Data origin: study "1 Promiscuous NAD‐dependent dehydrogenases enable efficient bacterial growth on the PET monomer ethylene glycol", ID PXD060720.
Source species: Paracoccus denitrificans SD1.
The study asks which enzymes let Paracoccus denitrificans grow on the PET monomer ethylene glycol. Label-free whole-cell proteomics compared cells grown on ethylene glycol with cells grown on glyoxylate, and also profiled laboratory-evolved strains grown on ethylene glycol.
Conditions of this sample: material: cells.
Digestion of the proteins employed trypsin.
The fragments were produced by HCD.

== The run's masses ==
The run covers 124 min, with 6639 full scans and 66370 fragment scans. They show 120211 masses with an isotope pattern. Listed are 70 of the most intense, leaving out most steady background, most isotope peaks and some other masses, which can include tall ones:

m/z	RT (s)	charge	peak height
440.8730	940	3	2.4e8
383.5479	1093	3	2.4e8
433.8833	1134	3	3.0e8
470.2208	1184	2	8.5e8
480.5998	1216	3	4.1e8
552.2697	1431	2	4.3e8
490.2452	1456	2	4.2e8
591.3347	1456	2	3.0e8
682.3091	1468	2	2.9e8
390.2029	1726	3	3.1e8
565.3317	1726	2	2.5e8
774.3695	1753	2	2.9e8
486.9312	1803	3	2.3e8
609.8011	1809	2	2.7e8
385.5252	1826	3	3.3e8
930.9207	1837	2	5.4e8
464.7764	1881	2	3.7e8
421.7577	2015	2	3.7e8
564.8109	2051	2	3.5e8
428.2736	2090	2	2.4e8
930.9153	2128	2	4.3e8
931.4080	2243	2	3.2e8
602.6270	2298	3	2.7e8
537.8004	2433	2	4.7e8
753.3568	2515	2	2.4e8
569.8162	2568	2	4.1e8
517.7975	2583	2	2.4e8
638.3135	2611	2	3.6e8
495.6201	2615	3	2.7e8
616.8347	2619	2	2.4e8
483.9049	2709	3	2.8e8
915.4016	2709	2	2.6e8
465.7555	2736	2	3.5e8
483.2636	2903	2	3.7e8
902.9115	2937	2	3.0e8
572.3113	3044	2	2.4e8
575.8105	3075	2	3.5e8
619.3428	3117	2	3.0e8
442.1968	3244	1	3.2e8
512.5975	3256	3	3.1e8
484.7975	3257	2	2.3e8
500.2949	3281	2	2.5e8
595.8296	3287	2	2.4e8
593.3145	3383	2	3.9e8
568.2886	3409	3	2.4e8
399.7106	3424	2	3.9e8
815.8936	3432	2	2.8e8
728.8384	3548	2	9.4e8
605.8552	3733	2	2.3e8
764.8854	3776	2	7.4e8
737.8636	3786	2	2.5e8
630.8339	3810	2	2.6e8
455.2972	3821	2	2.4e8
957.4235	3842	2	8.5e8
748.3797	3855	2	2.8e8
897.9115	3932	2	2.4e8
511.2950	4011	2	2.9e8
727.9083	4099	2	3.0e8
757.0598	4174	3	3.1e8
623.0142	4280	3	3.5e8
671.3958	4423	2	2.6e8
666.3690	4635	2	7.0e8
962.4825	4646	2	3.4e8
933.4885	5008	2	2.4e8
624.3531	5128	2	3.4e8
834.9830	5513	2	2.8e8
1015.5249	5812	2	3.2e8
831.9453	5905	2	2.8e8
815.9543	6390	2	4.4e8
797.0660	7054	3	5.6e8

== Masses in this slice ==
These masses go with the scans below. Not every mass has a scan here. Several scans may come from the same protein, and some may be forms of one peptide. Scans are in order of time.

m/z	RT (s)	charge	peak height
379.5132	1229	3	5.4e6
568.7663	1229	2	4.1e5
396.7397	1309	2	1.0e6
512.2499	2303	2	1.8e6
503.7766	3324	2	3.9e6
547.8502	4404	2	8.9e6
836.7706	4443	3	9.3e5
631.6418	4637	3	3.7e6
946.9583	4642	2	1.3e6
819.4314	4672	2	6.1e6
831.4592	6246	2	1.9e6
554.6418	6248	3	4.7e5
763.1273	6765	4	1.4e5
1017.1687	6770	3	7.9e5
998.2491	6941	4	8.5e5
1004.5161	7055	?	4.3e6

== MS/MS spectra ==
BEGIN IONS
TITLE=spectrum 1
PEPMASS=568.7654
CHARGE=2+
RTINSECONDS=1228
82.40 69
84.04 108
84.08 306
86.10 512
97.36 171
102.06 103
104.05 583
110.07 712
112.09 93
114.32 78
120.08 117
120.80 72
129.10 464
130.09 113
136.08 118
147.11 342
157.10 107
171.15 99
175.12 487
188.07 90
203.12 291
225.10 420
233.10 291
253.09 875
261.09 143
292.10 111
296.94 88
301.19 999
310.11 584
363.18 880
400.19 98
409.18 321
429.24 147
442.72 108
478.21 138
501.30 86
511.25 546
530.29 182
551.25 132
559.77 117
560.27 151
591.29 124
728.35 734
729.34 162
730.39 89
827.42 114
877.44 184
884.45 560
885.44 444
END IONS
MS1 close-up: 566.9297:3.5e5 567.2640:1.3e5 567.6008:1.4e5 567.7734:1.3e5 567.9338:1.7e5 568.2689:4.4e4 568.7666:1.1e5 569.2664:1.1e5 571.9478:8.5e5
Call: DHGVHIDGMR 0.99
Protein: Putative transcriptional regulator, Crp/Fnr family (Pden_4238, A1B9V8)
Annotated peaks: y3 = 363.18; b2 = 253.09; y6 = 728.35; immonium H = 110.07; b3 = 310.11; immonium M = 104.05; y8 = 884.45; y9++ = 511.25; immonium L/I = 86.10; y1 = 175.12; internal-GV-CO = 129.10; a2 = 225.10; b4 = 409.18; y4 = 478.21; y5 = 591.29; precursor-H2O++ = 559.77; y7 = 827.42; b3-H2O = 292.10; y8++ = 442.72; internal-GV = 157.10; immonium R-NH3 = 112.09

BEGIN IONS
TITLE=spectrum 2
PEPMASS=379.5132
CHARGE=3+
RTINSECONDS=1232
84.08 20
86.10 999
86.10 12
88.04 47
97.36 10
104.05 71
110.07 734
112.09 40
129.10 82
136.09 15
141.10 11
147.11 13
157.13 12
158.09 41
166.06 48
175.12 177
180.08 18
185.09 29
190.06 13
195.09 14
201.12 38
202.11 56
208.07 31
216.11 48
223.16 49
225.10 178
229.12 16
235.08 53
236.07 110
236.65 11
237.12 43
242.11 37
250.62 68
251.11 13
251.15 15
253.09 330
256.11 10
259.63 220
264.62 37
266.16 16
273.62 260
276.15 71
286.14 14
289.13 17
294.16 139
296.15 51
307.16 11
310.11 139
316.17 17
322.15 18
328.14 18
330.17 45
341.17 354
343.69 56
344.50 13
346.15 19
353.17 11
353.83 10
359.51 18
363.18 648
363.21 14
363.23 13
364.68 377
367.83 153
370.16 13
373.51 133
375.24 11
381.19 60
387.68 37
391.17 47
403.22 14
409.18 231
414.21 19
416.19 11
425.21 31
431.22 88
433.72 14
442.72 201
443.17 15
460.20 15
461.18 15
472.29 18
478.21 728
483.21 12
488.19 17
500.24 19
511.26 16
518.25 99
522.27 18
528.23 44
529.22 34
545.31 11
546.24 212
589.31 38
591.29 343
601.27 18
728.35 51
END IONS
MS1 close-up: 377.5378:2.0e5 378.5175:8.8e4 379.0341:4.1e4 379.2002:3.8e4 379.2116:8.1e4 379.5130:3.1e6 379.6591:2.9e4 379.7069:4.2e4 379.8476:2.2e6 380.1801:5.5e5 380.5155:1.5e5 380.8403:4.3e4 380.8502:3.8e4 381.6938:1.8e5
Same neutral mass as scan 1, at another charge and at about the same time. The peaks in common include that scan's b3, b4, y1, y3, y4, y5, y6 and y8++.
Call: DHGVHIDGMR 0.99
Protein: Putative transcriptional regulator, Crp/Fnr family (Pden_4238, A1B9V8)
Annotated peaks: immonium L/I = 86.10; immonium H = 110.07; y4 = 478.21; y3 = 363.18; y6++ = 364.68; y9+++ = 341.17; y5 = 591.29; b2 = 253.09; b5++ = 273.62; b4 = 409.18; b5 = 546.24; y8++ = 442.72; a2 = 225.10; y1 = 175.12; internal-HGV = 294.16; b3 = 310.11; precursor-H2O+++ = 373.51; a5 = 518.25; internal-HGVH = 431.22; immonium M = 104.05; a4 = 381.19; b2-H2O = 235.08; y5++ = 296.15; y6 = 728.35; internal-HI-CO = 223.16; a1 = 88.04; b4-H2O = 391.17; b6++ = 330.17; b5-H2O = 528.23; y1-NH3 = 158.09; immonium R-NH3 = 112.09; internal-ID-CO = 201.12; b7++ = 387.68; b5-H2O++ = 264.62; y3-NH3 = 346.15; y7++ = 414.21; y2-NH3 = 289.13; internal-ID = 229.12; y4-NH3 = 461.18; internal-HI = 251.15; y4-H2O = 460.20; internal-HG = 195.09; internal-IDG = 286.14; y8-H2O++ = 433.72; b8++ = 416.19

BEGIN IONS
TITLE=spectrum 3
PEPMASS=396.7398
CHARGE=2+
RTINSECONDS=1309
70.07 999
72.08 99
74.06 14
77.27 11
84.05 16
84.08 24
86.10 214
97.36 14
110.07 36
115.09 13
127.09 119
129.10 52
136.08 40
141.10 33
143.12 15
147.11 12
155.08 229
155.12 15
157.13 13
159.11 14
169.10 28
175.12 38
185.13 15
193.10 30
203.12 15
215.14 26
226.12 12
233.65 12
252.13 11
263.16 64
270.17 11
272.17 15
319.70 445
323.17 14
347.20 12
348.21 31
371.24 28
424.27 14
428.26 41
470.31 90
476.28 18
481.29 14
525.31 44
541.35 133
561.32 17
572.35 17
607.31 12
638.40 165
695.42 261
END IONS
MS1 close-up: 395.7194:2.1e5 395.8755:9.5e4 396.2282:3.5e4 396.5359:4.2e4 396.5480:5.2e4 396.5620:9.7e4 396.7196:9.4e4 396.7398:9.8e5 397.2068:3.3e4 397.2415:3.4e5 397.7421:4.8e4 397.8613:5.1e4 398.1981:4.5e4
Call: PGPAVRPV 0.99
Protein: Transcriptional regulator, MarR family (Pden_3545, A1B7X1)
Annotated peaks: immonium P = 70.07; y6++ = 319.70; y7 = 695.42; b2 = 155.08; y6 = 638.40; y5 = 541.35; a2 = 127.09; immonium V = 72.08; y4 = 470.31; internal-PA-CO = 141.10; y7++ = 348.21; y3 = 371.24; internal-PA = 169.10; y2 = 215.14; b4 = 323.17; internal-PAVR = 424.27; internal-GPA = 226.12; b3 = 252.13

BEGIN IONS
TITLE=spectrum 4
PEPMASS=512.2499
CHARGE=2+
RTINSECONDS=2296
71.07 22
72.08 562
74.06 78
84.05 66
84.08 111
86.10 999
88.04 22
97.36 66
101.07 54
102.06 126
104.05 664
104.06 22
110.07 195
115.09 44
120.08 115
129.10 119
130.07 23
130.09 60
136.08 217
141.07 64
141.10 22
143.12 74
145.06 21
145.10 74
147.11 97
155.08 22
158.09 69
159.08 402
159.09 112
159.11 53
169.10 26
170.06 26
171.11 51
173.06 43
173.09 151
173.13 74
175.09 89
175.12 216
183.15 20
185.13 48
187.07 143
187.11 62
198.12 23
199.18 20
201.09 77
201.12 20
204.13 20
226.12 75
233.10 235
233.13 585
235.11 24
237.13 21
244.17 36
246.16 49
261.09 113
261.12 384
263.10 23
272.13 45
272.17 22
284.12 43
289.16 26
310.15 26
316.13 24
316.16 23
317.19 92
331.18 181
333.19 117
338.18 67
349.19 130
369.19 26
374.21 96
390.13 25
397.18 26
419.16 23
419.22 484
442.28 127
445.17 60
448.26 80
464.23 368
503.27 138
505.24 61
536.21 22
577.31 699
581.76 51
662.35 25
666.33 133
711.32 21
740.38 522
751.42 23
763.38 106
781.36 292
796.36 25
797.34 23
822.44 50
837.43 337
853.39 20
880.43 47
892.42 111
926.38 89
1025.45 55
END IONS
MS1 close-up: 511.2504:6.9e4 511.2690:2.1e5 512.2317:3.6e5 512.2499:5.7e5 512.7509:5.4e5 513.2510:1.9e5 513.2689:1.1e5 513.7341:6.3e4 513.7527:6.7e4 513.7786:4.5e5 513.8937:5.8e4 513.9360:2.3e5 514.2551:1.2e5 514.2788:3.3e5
Call: DAPYLMSAR 0.99
Protein: Putative transcriptional regulator, Crp/Fnr family (Pden_4238, A1B9V8)
Annotated peaks: immonium L/I = 86.10; y5 = 577.31; immonium M = 104.05; internal-PY-CO = 233.13; y6 = 740.38; y7++ = 419.22; a2 = 159.08; internal-PY = 261.12; y4 = 464.23; y7 = 837.43; immonium Y = 136.08; y1 = 175.12; b2 = 187.07; y3 = 333.19; internal-PYL = 374.21; y1-NH3 = 158.09; y2 = 246.16; b3 = 284.12; y5++ = 289.16; internal-AP = 169.10; y3-NH3 = 316.16; a1 = 88.04; internal-AP-CO = 141.10

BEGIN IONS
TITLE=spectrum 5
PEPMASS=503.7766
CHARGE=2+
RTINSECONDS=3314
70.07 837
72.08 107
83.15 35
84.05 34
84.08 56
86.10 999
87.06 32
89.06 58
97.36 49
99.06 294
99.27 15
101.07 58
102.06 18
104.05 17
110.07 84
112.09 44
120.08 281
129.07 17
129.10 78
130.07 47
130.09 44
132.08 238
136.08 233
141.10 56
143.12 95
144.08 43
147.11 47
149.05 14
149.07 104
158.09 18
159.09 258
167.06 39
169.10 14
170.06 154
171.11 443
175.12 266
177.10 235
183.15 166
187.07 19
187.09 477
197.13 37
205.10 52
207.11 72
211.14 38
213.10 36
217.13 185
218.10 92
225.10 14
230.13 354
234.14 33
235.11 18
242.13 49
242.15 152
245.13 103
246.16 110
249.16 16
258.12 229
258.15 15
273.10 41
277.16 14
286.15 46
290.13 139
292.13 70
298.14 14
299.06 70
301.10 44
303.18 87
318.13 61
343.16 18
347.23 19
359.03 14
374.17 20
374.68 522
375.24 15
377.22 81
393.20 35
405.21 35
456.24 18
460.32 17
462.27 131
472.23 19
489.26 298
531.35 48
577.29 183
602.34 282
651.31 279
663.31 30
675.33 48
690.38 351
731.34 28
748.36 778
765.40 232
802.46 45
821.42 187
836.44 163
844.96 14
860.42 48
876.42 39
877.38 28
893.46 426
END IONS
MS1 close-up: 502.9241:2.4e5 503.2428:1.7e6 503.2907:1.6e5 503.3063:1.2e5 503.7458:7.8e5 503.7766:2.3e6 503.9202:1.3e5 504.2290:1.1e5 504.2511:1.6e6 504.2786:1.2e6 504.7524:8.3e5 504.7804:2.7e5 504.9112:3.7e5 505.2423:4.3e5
Call: LGAYLWQR 0.99
Protein: Putative transcriptional regulator, Crp/Fnr family (Pden_4238, A1B9V8)
Annotated peaks: immonium L/I = 86.10; b2 = 171.11; y7 = 893.46; y3 = 489.26; y4 = 602.34; y1 = 175.12; immonium W = 159.09; immonium Y = 136.08; y5 = 765.40; y6 = 836.44; b3 = 242.15; a2 = 143.12; y2 = 303.18; a4 = 377.22; internal-GAY = 292.13; immonium Q = 101.07; y2-NH3 = 286.15; immonium R-NH3 = 112.09; b4 = 405.21; immonium Q-NH3 = 84.05; y3-NH3 = 472.23; y1-NH3 = 158.09

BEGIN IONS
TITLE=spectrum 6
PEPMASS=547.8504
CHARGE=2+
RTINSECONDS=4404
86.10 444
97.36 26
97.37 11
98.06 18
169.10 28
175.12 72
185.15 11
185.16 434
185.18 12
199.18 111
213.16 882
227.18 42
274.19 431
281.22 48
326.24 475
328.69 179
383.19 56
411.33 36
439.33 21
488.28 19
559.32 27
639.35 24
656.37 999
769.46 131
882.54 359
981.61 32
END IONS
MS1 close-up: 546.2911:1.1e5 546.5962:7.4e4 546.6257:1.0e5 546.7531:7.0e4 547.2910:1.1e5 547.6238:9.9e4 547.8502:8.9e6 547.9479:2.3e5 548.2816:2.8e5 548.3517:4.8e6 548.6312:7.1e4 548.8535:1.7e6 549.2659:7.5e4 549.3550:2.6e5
Call: IVLIPAVDVR 0.99
Protein: Putative transcriptional regulator, Crp/Fnr family (Pden_4238, A1B9V8)
Annotated peaks: y6 = 656.37; b2 = 213.16; b3 = 326.24; immonium L/I = 86.10; a2 = 185.16; y2 = 274.19; y8 = 882.54; y6++ = 328.69; y7 = 769.46; internal-LI-CO = 199.18; y1 = 175.12; internal-PAVD = 383.19; internal-LI = 227.18; a4 = 411.33; y9 = 981.61; internal-PA = 169.10; y5 = 559.32; y6-NH3 = 639.35; b4 = 439.33; y4 = 488.28

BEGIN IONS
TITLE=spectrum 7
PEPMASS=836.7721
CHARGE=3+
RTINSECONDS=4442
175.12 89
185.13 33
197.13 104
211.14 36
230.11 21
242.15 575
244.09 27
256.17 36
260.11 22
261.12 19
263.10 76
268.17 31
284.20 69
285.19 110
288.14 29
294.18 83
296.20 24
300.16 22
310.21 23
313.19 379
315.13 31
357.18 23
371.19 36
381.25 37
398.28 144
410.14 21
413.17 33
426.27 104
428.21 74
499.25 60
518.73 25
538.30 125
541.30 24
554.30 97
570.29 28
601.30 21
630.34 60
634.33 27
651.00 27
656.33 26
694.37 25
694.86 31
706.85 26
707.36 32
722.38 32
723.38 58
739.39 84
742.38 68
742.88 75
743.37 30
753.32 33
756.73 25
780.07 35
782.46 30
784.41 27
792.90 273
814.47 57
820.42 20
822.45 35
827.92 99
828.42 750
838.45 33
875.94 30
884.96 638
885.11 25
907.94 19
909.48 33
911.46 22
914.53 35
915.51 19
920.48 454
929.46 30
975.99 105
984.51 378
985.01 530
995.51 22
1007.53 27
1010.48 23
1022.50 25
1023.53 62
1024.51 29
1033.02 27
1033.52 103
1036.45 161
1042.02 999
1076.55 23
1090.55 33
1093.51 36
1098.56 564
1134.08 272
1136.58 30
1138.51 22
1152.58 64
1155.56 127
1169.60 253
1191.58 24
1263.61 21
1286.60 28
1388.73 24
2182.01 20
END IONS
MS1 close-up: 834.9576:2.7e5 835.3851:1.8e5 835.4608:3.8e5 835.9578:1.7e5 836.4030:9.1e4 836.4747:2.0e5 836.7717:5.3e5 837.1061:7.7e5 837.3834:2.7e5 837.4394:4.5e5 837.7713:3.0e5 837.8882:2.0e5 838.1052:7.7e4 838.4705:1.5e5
Call: GIAALDQAIATATRPETGHGASFPR 0.99
Protein: Transcriptional regulator, MarR family (Pden_3545, A1B7X1)
Annotated peaks: y20++ = 1042.02; y8 = 828.42; y17++ = 884.96; b3 = 242.15; y21++ = 1098.56; y19++ isotope = 985.01; y18++ = 920.48; b4 = 313.19; y19++ = 984.51; y15++ = 792.90; y22++ = 1134.08; y23++ = 1169.60; a5 = 398.28; y11 = 1155.56; a4 = 285.19; y19-NH3++ = 975.99; b5 = 426.27; y20-NH3++ = 1033.52; y1 = 175.12; y14++ isotope = 742.88; internal-ALDQ = 428.21; y14++ = 742.38; internal-AALD = 371.19; internal-IAA = 256.17; y23+++ = 780.07; internal-IA = 185.13; b8-H2O = 722.38; y13++ isotope = 707.36; internal-DQA = 315.13; y9 = 929.46; y20-H2O++ = 1033.02; internal-DQ = 244.09; y6 = 634.33; y13++ = 706.85; y12++ = 656.33; b6 = 541.30; internal-LDQ = 357.18; internal-ALD = 300.16

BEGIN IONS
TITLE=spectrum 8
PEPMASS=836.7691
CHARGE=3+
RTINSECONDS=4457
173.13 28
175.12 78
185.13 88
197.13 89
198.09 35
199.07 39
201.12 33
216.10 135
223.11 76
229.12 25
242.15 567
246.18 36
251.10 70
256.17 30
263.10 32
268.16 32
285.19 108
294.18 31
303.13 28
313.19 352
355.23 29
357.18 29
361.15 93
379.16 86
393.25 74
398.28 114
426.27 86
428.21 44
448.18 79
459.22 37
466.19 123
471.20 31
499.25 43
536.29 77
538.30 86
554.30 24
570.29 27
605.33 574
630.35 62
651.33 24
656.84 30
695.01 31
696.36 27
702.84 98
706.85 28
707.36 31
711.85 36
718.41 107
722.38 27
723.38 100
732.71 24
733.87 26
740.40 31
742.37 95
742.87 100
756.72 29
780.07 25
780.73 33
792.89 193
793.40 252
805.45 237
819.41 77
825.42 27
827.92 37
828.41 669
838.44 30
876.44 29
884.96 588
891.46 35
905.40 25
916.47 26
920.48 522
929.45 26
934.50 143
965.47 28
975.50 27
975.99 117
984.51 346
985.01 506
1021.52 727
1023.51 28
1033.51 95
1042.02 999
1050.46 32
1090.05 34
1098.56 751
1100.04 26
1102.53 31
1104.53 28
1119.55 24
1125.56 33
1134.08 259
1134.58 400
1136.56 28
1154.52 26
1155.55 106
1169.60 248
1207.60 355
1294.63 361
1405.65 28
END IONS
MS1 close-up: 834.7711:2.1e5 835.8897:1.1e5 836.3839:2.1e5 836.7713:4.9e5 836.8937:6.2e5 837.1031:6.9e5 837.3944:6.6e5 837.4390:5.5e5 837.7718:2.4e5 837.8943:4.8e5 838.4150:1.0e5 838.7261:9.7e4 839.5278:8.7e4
Same precursor as scan 7 and at about the same time. Recurring here: scan 7's y17++, y18++, y19++, y20++, y21++, y22++, y23++ and y23+++.
Call: GIAALDQAIATATRPETGHGASFPR 0.99
Protein: Transcriptional regulator, MarR family (Pden_3545, A1B7X1)
Annotated peaks: y20++ = 1042.02; y21++ = 1098.56; y8 = 828.41; y17++ = 884.96; b3 = 242.15; y18++ = 920.48; y19++ isotope = 985.01; y22++ isotope = 1134.58; y12-NH3 = 1294.63; b4 = 313.19; y19++ = 984.51; y22++ = 1134.08; y23++ = 1169.60; y15++ = 792.89; internal-GAS = 216.10; y19-NH3++ = 975.99; a5 = 398.28; a4 = 285.19; y11 = 1155.55; y14++ isotope = 742.87; b8-NH3 = 723.38; y20-NH3++ = 1033.51; y14++ = 742.37; internal-IA = 185.13; b5 = 426.27; y1 = 175.12; y16-H2O++ = 819.41; internal-ALDQ = 428.21; internal-GAS-H2O = 198.09; y21-NH3++ = 1090.05; internal-LD-CO = 201.12; y22-NH3++ = 1125.56; b8 = 740.40; y13++ isotope = 707.36; internal-IAA = 256.17; y17-NH3++ = 876.44; internal-LDQ = 357.18; y13++ = 706.85; b8-H2O = 722.38; y19-H2O++ = 975.50; y9 = 929.45; y14-NH3++ = 733.87; y23+++ = 780.07; internal-LD = 229.12

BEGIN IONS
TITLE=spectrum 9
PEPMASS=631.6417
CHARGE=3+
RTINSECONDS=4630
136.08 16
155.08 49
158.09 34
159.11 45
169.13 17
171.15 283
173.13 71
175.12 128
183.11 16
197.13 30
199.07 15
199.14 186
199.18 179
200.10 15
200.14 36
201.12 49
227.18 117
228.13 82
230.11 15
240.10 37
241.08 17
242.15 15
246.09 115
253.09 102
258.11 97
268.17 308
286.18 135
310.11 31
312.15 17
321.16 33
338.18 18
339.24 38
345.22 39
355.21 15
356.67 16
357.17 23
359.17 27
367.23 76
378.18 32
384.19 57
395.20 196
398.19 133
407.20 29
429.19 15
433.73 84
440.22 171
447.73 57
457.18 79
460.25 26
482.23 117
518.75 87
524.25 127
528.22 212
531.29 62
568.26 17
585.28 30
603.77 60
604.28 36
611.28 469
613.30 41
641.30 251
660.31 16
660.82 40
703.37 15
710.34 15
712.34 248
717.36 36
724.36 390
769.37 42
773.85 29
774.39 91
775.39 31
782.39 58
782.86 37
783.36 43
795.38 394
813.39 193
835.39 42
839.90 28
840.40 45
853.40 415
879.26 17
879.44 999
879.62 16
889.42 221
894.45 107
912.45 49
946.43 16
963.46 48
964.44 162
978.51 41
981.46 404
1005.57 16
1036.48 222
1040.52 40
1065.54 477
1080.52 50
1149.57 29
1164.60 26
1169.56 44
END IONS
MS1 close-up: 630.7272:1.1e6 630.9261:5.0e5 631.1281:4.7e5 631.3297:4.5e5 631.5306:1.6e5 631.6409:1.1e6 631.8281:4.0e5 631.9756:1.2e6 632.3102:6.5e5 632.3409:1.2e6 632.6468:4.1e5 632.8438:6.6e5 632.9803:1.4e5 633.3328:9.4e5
Call: DHGFALATVQELSEGYR 0.99
Protein: Putative transcriptional regulator, Crp/Fnr family (Pden_4238, A1B9V8)
Annotated peaks: y5 = 611.28; y7 = 853.40; y8 = 981.46; b8-H2O = 795.38; y6 = 724.36; b6 = 641.30; b7 = 712.34; b5 = 528.22; y3 = 395.20; b8 = 813.39; y8-NH3 = 964.44; b8-H2O++ = 398.19; y1 = 175.12; y4 = 524.25; y8-H2O++ = 482.23; b9-H2O = 894.45; b2 = 253.09; internal-QE = 258.11; internal-VQ = 228.13; b4 = 457.18; internal-TV-CO = 173.13; b9-H2O++ = 447.73; y9 = 1080.52; b9 = 912.45; internal-TV = 201.12; y8-H2O = 963.46; b11 = 1169.56; y7-H2O = 835.39; b15-H2O++ = 769.37; b10 = 1040.52; internal-QE-H2O = 240.10; internal-VQ-CO = 200.14; y1-NH3 = 158.09; b6++ = 321.16; y3-NH3 = 378.18; b3 = 310.11; b11++ = 585.28; b8++ = 407.20; internal-VQE = 357.17; y2 = 338.18; internal-TV-H2O = 183.11; b7++ = 356.67; immonium Y = 136.08; a4 = 429.19; internal-QE-CO = 230.11
Likely interfering peptide: VVSVPSMELFR [z=2] - b2 = 199.14; b3 = 286.18; y6 = 782.39; y7 = 879.44; y8 = 978.51; y9 = 1065.54; y10 = 1164.60

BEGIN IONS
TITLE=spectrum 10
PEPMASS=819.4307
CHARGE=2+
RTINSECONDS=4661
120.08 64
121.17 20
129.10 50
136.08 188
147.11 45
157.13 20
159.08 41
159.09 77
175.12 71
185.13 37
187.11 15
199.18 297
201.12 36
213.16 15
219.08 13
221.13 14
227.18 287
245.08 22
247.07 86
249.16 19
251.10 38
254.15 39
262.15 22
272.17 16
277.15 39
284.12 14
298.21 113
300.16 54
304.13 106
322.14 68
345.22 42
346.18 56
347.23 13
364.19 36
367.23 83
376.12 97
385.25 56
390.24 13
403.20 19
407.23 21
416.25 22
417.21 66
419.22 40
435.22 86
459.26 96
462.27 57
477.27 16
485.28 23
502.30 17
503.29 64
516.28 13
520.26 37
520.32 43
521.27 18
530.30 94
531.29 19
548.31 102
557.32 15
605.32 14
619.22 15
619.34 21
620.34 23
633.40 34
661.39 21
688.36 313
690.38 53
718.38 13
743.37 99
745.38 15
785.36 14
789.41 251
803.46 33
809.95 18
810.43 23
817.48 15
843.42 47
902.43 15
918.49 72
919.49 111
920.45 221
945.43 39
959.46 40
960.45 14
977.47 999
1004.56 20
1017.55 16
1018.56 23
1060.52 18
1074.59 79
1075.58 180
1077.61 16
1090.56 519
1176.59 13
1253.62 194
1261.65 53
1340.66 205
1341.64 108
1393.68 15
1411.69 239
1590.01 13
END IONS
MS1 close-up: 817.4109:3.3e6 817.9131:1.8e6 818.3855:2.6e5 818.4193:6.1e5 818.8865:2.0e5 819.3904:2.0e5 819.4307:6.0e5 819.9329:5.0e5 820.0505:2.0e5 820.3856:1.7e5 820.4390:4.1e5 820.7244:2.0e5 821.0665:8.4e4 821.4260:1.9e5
Call: LLASYLGMTPESLSR 0.99
Protein: Putative transcriptional regulator, Crp/Fnr family (Pden_4238, A1B9V8)
Annotated peaks: y9 = 977.47; y10 = 1090.56; y6 = 688.36; a2 = 199.18; b2 = 227.18; y7 = 789.41; y13 = 1411.69; y8 = 920.45; y12 = 1340.66; y11 = 1253.62; immonium Y = 136.08; b3 = 298.21; internal-ASY-H2O = 304.13; b5 = 548.31; b5-H2O = 530.30; internal-LASY = 435.22; b4-H2O = 367.23; y1 = 175.12; internal-ASY = 322.14; y4 = 462.27; internal-SYL-H2O = 346.18; b4 = 385.25; internal-AS = 159.08; y9-H2O = 959.46; internal-YL = 277.15; internal-SY = 251.10; internal-LA = 185.13; internal-SL = 201.12; internal-SYL = 364.19; a6 = 633.40; precursor-H2O++ = 810.43; y2 = 262.15; b6 = 661.39; internal-LA-CO = 157.13; internal-YL-CO = 249.16; internal-LGMT = 403.20; y8-H2O = 902.43; y13-H2O = 1393.68; y9-NH3 = 960.45; b11 = 1176.59
Likely interfering peptide: MDEWGVDIAVTGSQK [z=2] - y1 = 147.11; b2 = 247.07; b3 = 376.12; y4 = 419.22; b5 = 619.22; y6 = 619.34; y7 = 690.38; y8 = 803.46; y9 = 918.49

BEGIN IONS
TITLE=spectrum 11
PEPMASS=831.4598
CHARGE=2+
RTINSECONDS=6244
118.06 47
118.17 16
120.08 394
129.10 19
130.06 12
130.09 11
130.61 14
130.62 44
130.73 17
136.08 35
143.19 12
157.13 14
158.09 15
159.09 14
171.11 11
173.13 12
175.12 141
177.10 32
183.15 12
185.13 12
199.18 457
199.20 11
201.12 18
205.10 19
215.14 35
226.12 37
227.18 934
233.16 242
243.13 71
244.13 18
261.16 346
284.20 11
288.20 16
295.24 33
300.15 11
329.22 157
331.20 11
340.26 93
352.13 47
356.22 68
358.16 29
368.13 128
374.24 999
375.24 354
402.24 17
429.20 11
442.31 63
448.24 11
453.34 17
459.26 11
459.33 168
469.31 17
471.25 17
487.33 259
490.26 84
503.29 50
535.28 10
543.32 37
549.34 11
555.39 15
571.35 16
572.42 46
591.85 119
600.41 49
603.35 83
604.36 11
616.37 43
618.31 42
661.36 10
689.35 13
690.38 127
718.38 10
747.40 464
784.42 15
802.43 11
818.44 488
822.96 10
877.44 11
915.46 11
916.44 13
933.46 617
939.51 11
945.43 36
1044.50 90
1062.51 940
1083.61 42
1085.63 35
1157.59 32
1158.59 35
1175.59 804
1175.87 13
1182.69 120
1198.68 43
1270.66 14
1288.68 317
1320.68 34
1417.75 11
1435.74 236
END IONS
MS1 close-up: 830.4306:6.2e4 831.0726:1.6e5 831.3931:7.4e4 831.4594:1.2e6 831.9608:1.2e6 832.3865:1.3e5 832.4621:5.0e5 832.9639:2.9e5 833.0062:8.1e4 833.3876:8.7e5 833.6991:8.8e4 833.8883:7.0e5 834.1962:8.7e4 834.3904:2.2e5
Call: LLFLLEDAGSLDSLR 0.99
Protein: Transcriptional regulator, MarR family (Pden_3545, A1B7X1)
Annotated peaks: b3 = 374.24; y10 = 1062.51; b2 = 227.18; y11 = 1175.59; y9 = 933.46; y8 = 818.44; y7 = 747.40; a2 = 199.18; immonium F = 120.08; y3 = 375.24; internal-LF = 261.16; y12 = 1288.68; b4 = 487.33; internal-LF-CO = 233.16; y13 = 1435.74; a4 = 459.33; y1 = 175.12; y6 = 690.38; y10-H2O = 1044.50; y4 = 490.26; y5 = 603.35; internal-LE = 243.13; internal-LLE = 356.22; internal-FLLE = 503.29; b5 = 600.41; a5 = 572.42; internal-LE-CO = 215.14; y11-H2O isotope = 1158.59; y11-H2O = 1157.59; internal-LED = 358.16; internal-SL = 201.12; internal-LLED = 471.25; y2 = 288.20; y1-NH3 = 158.09; y12-H2O = 1270.66; y9-NH3 = 916.44; internal-SL-CO = 173.13; y9-H2O = 915.46; internal-LEDA = 429.20; y13++ = 718.38

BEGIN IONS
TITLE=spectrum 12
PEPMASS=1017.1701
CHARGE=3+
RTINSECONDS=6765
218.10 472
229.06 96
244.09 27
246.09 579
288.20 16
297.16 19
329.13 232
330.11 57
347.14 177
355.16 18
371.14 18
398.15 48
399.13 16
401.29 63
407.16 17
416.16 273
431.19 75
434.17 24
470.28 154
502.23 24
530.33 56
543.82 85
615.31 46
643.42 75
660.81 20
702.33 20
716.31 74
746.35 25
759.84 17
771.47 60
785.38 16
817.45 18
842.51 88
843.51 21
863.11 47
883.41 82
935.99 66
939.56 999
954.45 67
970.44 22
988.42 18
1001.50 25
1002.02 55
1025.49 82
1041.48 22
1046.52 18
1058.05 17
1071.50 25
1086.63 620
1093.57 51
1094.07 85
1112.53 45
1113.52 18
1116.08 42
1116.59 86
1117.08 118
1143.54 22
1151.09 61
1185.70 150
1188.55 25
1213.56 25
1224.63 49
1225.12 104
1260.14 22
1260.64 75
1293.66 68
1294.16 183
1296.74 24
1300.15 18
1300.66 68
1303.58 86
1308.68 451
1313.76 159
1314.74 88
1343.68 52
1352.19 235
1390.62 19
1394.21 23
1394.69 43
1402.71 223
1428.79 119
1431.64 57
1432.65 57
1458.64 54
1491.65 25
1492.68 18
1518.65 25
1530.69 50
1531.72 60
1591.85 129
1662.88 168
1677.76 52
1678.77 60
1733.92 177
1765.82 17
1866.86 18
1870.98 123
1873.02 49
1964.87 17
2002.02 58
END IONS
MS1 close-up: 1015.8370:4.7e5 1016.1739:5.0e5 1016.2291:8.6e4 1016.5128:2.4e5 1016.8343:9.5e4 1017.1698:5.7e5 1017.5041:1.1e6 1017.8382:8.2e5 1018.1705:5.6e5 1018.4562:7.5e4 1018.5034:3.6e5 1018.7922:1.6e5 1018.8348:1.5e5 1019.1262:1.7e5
Call: NMTSPAFDALMHAAYDQVFPAQLELIR 0.99
Protein: Putative transcriptional regulator, Crp/Fnr family (Pden_4238, A1B9V8)
Annotated peaks: y8 = 939.56; y9 = 1086.63; b2 = 246.09; a2 = 218.10; y23++ = 1308.68; b4-H2O = 416.16; y24++ = 1352.19; b3-H2O = 329.13; y25++ = 1402.71; b3 = 347.14; y15 = 1733.92; y14 = 1662.88; y11 = 1313.76; y8++ = 470.28; y10 = 1185.70; y13 = 1591.85; y16 = 1870.98; y12 = 1428.79; b2-NH3 = 229.06; y7 = 842.51; y19++ isotope = 1094.07; y9++ = 543.82; internal-PAFD = 431.19; y5 = 643.42; y16++ = 935.99; y3 = 401.29; y20++ = 1151.09; y6 = 771.47; y17 = 2002.02; b3-NH3 = 330.11; y4 = 530.33; b14 = 1458.64; y24-NH3++ = 1343.68; y19++ = 1093.57; y21++ = 1224.63; internal-PAFDAL = 615.31; internal-DQ = 244.09; y17++ = 1001.50; b4 = 434.17; y11-NH3 = 1296.74; internal-PAFDA = 502.23; y25-NH3++ = 1394.21; y22++ = 1260.14; internal-PAQ = 297.16; y23-NH3++ = 1300.15; y18++ = 1058.05; internal-YDQ = 407.16; y2 = 288.20

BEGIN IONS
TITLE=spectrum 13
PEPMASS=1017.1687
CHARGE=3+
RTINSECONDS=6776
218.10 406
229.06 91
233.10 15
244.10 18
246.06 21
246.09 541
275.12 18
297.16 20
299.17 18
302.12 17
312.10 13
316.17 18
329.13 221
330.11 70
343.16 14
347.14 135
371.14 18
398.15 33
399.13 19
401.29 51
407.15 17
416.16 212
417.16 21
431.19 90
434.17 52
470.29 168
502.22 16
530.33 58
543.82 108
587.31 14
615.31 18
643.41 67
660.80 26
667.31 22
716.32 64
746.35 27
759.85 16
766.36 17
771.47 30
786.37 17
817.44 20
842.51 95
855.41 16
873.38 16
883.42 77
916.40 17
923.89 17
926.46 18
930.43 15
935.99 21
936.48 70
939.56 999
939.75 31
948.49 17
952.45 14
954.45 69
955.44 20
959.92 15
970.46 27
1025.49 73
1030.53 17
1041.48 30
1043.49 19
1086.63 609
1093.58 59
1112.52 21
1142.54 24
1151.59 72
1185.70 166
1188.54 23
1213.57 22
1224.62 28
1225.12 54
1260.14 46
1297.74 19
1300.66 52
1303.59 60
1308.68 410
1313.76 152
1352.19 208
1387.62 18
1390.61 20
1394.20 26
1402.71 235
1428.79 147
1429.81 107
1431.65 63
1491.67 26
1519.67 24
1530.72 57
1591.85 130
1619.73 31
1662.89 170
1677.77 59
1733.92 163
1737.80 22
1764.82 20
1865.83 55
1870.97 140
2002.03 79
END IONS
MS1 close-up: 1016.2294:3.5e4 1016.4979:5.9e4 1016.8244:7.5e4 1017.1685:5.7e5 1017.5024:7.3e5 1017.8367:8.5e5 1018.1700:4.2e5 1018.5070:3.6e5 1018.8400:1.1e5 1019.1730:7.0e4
Same precursor as scan 12 and at about the same time. Shared peaks include that scan's y16++, y17, y19++, y21++, y22++, y23++, y24++ and y25++.
Call: NMTSPAFDALMHAAYDQVFPAQLELIR 0.99
Protein: Putative transcriptional regulator, Crp/Fnr family (Pden_4238, A1B9V8)
Annotated peaks: y8 = 939.56; y9 = 1086.63; b2 = 246.09; y23++ = 1308.68; a2 = 218.10; y25++ = 1402.71; b3-H2O = 329.13; b4-H2O = 416.16; y24++ = 1352.19; y14 = 1662.89; y8++ = 470.29; y10 = 1185.70; y15 = 1733.92; y11 = 1313.76; y12 = 1428.79; y16 = 1870.97; b3 = 347.14; y13 = 1591.85; y9++ = 543.82; y7 = 842.51; b2-NH3 = 229.06; internal-PAFD = 431.19; y17 = 2002.03; b3-NH3 = 330.11; y5 = 643.41; y19++ = 1093.58; y4 = 530.33; y21++ isotope = 1225.12; b4 = 434.17; y3 = 401.29; y22++ = 1260.14; y6 = 771.47; y21++ = 1224.62; y25-NH3++ = 1394.20; y16++ = 935.99; internal-PAQ = 297.16; internal-PAF = 316.17; b13 = 1387.62; internal-YDQ = 407.15; b17-H2O++ = 923.89; internal-MT = 233.10; internal-DQV = 343.16

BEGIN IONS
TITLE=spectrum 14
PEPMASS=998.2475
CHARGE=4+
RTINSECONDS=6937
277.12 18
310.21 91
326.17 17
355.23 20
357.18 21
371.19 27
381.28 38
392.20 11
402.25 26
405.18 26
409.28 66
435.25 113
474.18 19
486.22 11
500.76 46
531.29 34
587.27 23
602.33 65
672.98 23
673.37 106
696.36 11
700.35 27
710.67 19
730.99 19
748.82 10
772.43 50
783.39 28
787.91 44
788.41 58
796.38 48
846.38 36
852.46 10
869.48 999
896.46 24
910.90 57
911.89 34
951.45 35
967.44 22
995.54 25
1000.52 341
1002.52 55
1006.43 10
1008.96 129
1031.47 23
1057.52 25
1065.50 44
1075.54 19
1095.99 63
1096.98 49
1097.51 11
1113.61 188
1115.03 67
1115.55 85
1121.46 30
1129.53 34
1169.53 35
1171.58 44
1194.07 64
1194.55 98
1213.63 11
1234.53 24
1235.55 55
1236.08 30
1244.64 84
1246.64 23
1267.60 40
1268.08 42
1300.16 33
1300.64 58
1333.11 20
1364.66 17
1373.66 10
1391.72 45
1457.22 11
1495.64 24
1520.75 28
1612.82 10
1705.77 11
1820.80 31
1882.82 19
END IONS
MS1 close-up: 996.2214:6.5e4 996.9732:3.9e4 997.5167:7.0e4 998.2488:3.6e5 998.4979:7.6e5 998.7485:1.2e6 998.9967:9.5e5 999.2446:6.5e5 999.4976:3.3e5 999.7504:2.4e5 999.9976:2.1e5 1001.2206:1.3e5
Call: unassigned

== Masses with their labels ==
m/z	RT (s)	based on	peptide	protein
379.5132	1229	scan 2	DHGVHIDGMR	Putative transcriptional regulator, Crp/Fnr family (A1B9V8)
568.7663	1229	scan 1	DHGVHIDGMR	Putative transcriptional regulator, Crp/Fnr family (A1B9V8)
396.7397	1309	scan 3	PGPAVRPV	Transcriptional regulator, MarR family (A1B7X1)
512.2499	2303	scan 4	DAPYLMSAR	Putative transcriptional regulator, Crp/Fnr family (A1B9V8)
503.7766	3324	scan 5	LGAYLWQR	Putative transcriptional regulator, Crp/Fnr family (A1B9V8)
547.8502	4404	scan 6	IVLIPAVDVR	Putative transcriptional regulator, Crp/Fnr family (A1B9V8)
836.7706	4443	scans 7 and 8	GIAALDQAIATATRPETGHGASFPR	Transcriptional regulator, MarR family (A1B7X1)
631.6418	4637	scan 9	DHGFALATVQELSEGYR	Putative transcriptional regulator, Crp/Fnr family (A1B9V8)
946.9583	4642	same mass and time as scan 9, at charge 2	DHGFALATVQELSEGYR	Putative transcriptional regulator, Crp/Fnr family (A1B9V8)
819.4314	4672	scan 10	LLASYLGMTPESLSR	Putative transcriptional regulator, Crp/Fnr family (A1B9V8)
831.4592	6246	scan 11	LLFLLEDAGSLDSLR	Transcriptional regulator, MarR family (A1B7X1)
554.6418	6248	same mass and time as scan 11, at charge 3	LLFLLEDAGSLDSLR	Transcriptional regulator, MarR family (A1B7X1)
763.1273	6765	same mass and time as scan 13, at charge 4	NMTSPAFDALMHAAYDQVFPAQLELIR	Putative transcriptional regulator, Crp/Fnr family (A1B9V8)
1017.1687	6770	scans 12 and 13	NMTSPAFDALMHAAYDQVFPAQLELIR	Putative transcriptional regulator, Crp/Fnr family (A1B9V8)
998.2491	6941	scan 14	unknown	-
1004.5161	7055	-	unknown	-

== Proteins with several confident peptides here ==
- Scans 1, 2, 4, 5, 6, 9, 10, 12 and 13: 7 peptides of Putative transcriptional regulator, Crp/Fnr family (Pden_4238, A1B9V8). These scans cover residues 17-43, 89-97, 104-113, 119-135, 153-160, 178-192 and 199-208 of its 234 residues.
- Scans 3, 7, 8 and 11: 3 peptides of Transcriptional regulator, MarR family (Pden_3545, A1B7X1). These scans cover residues 39-53 and 131-163 of its 163 residues.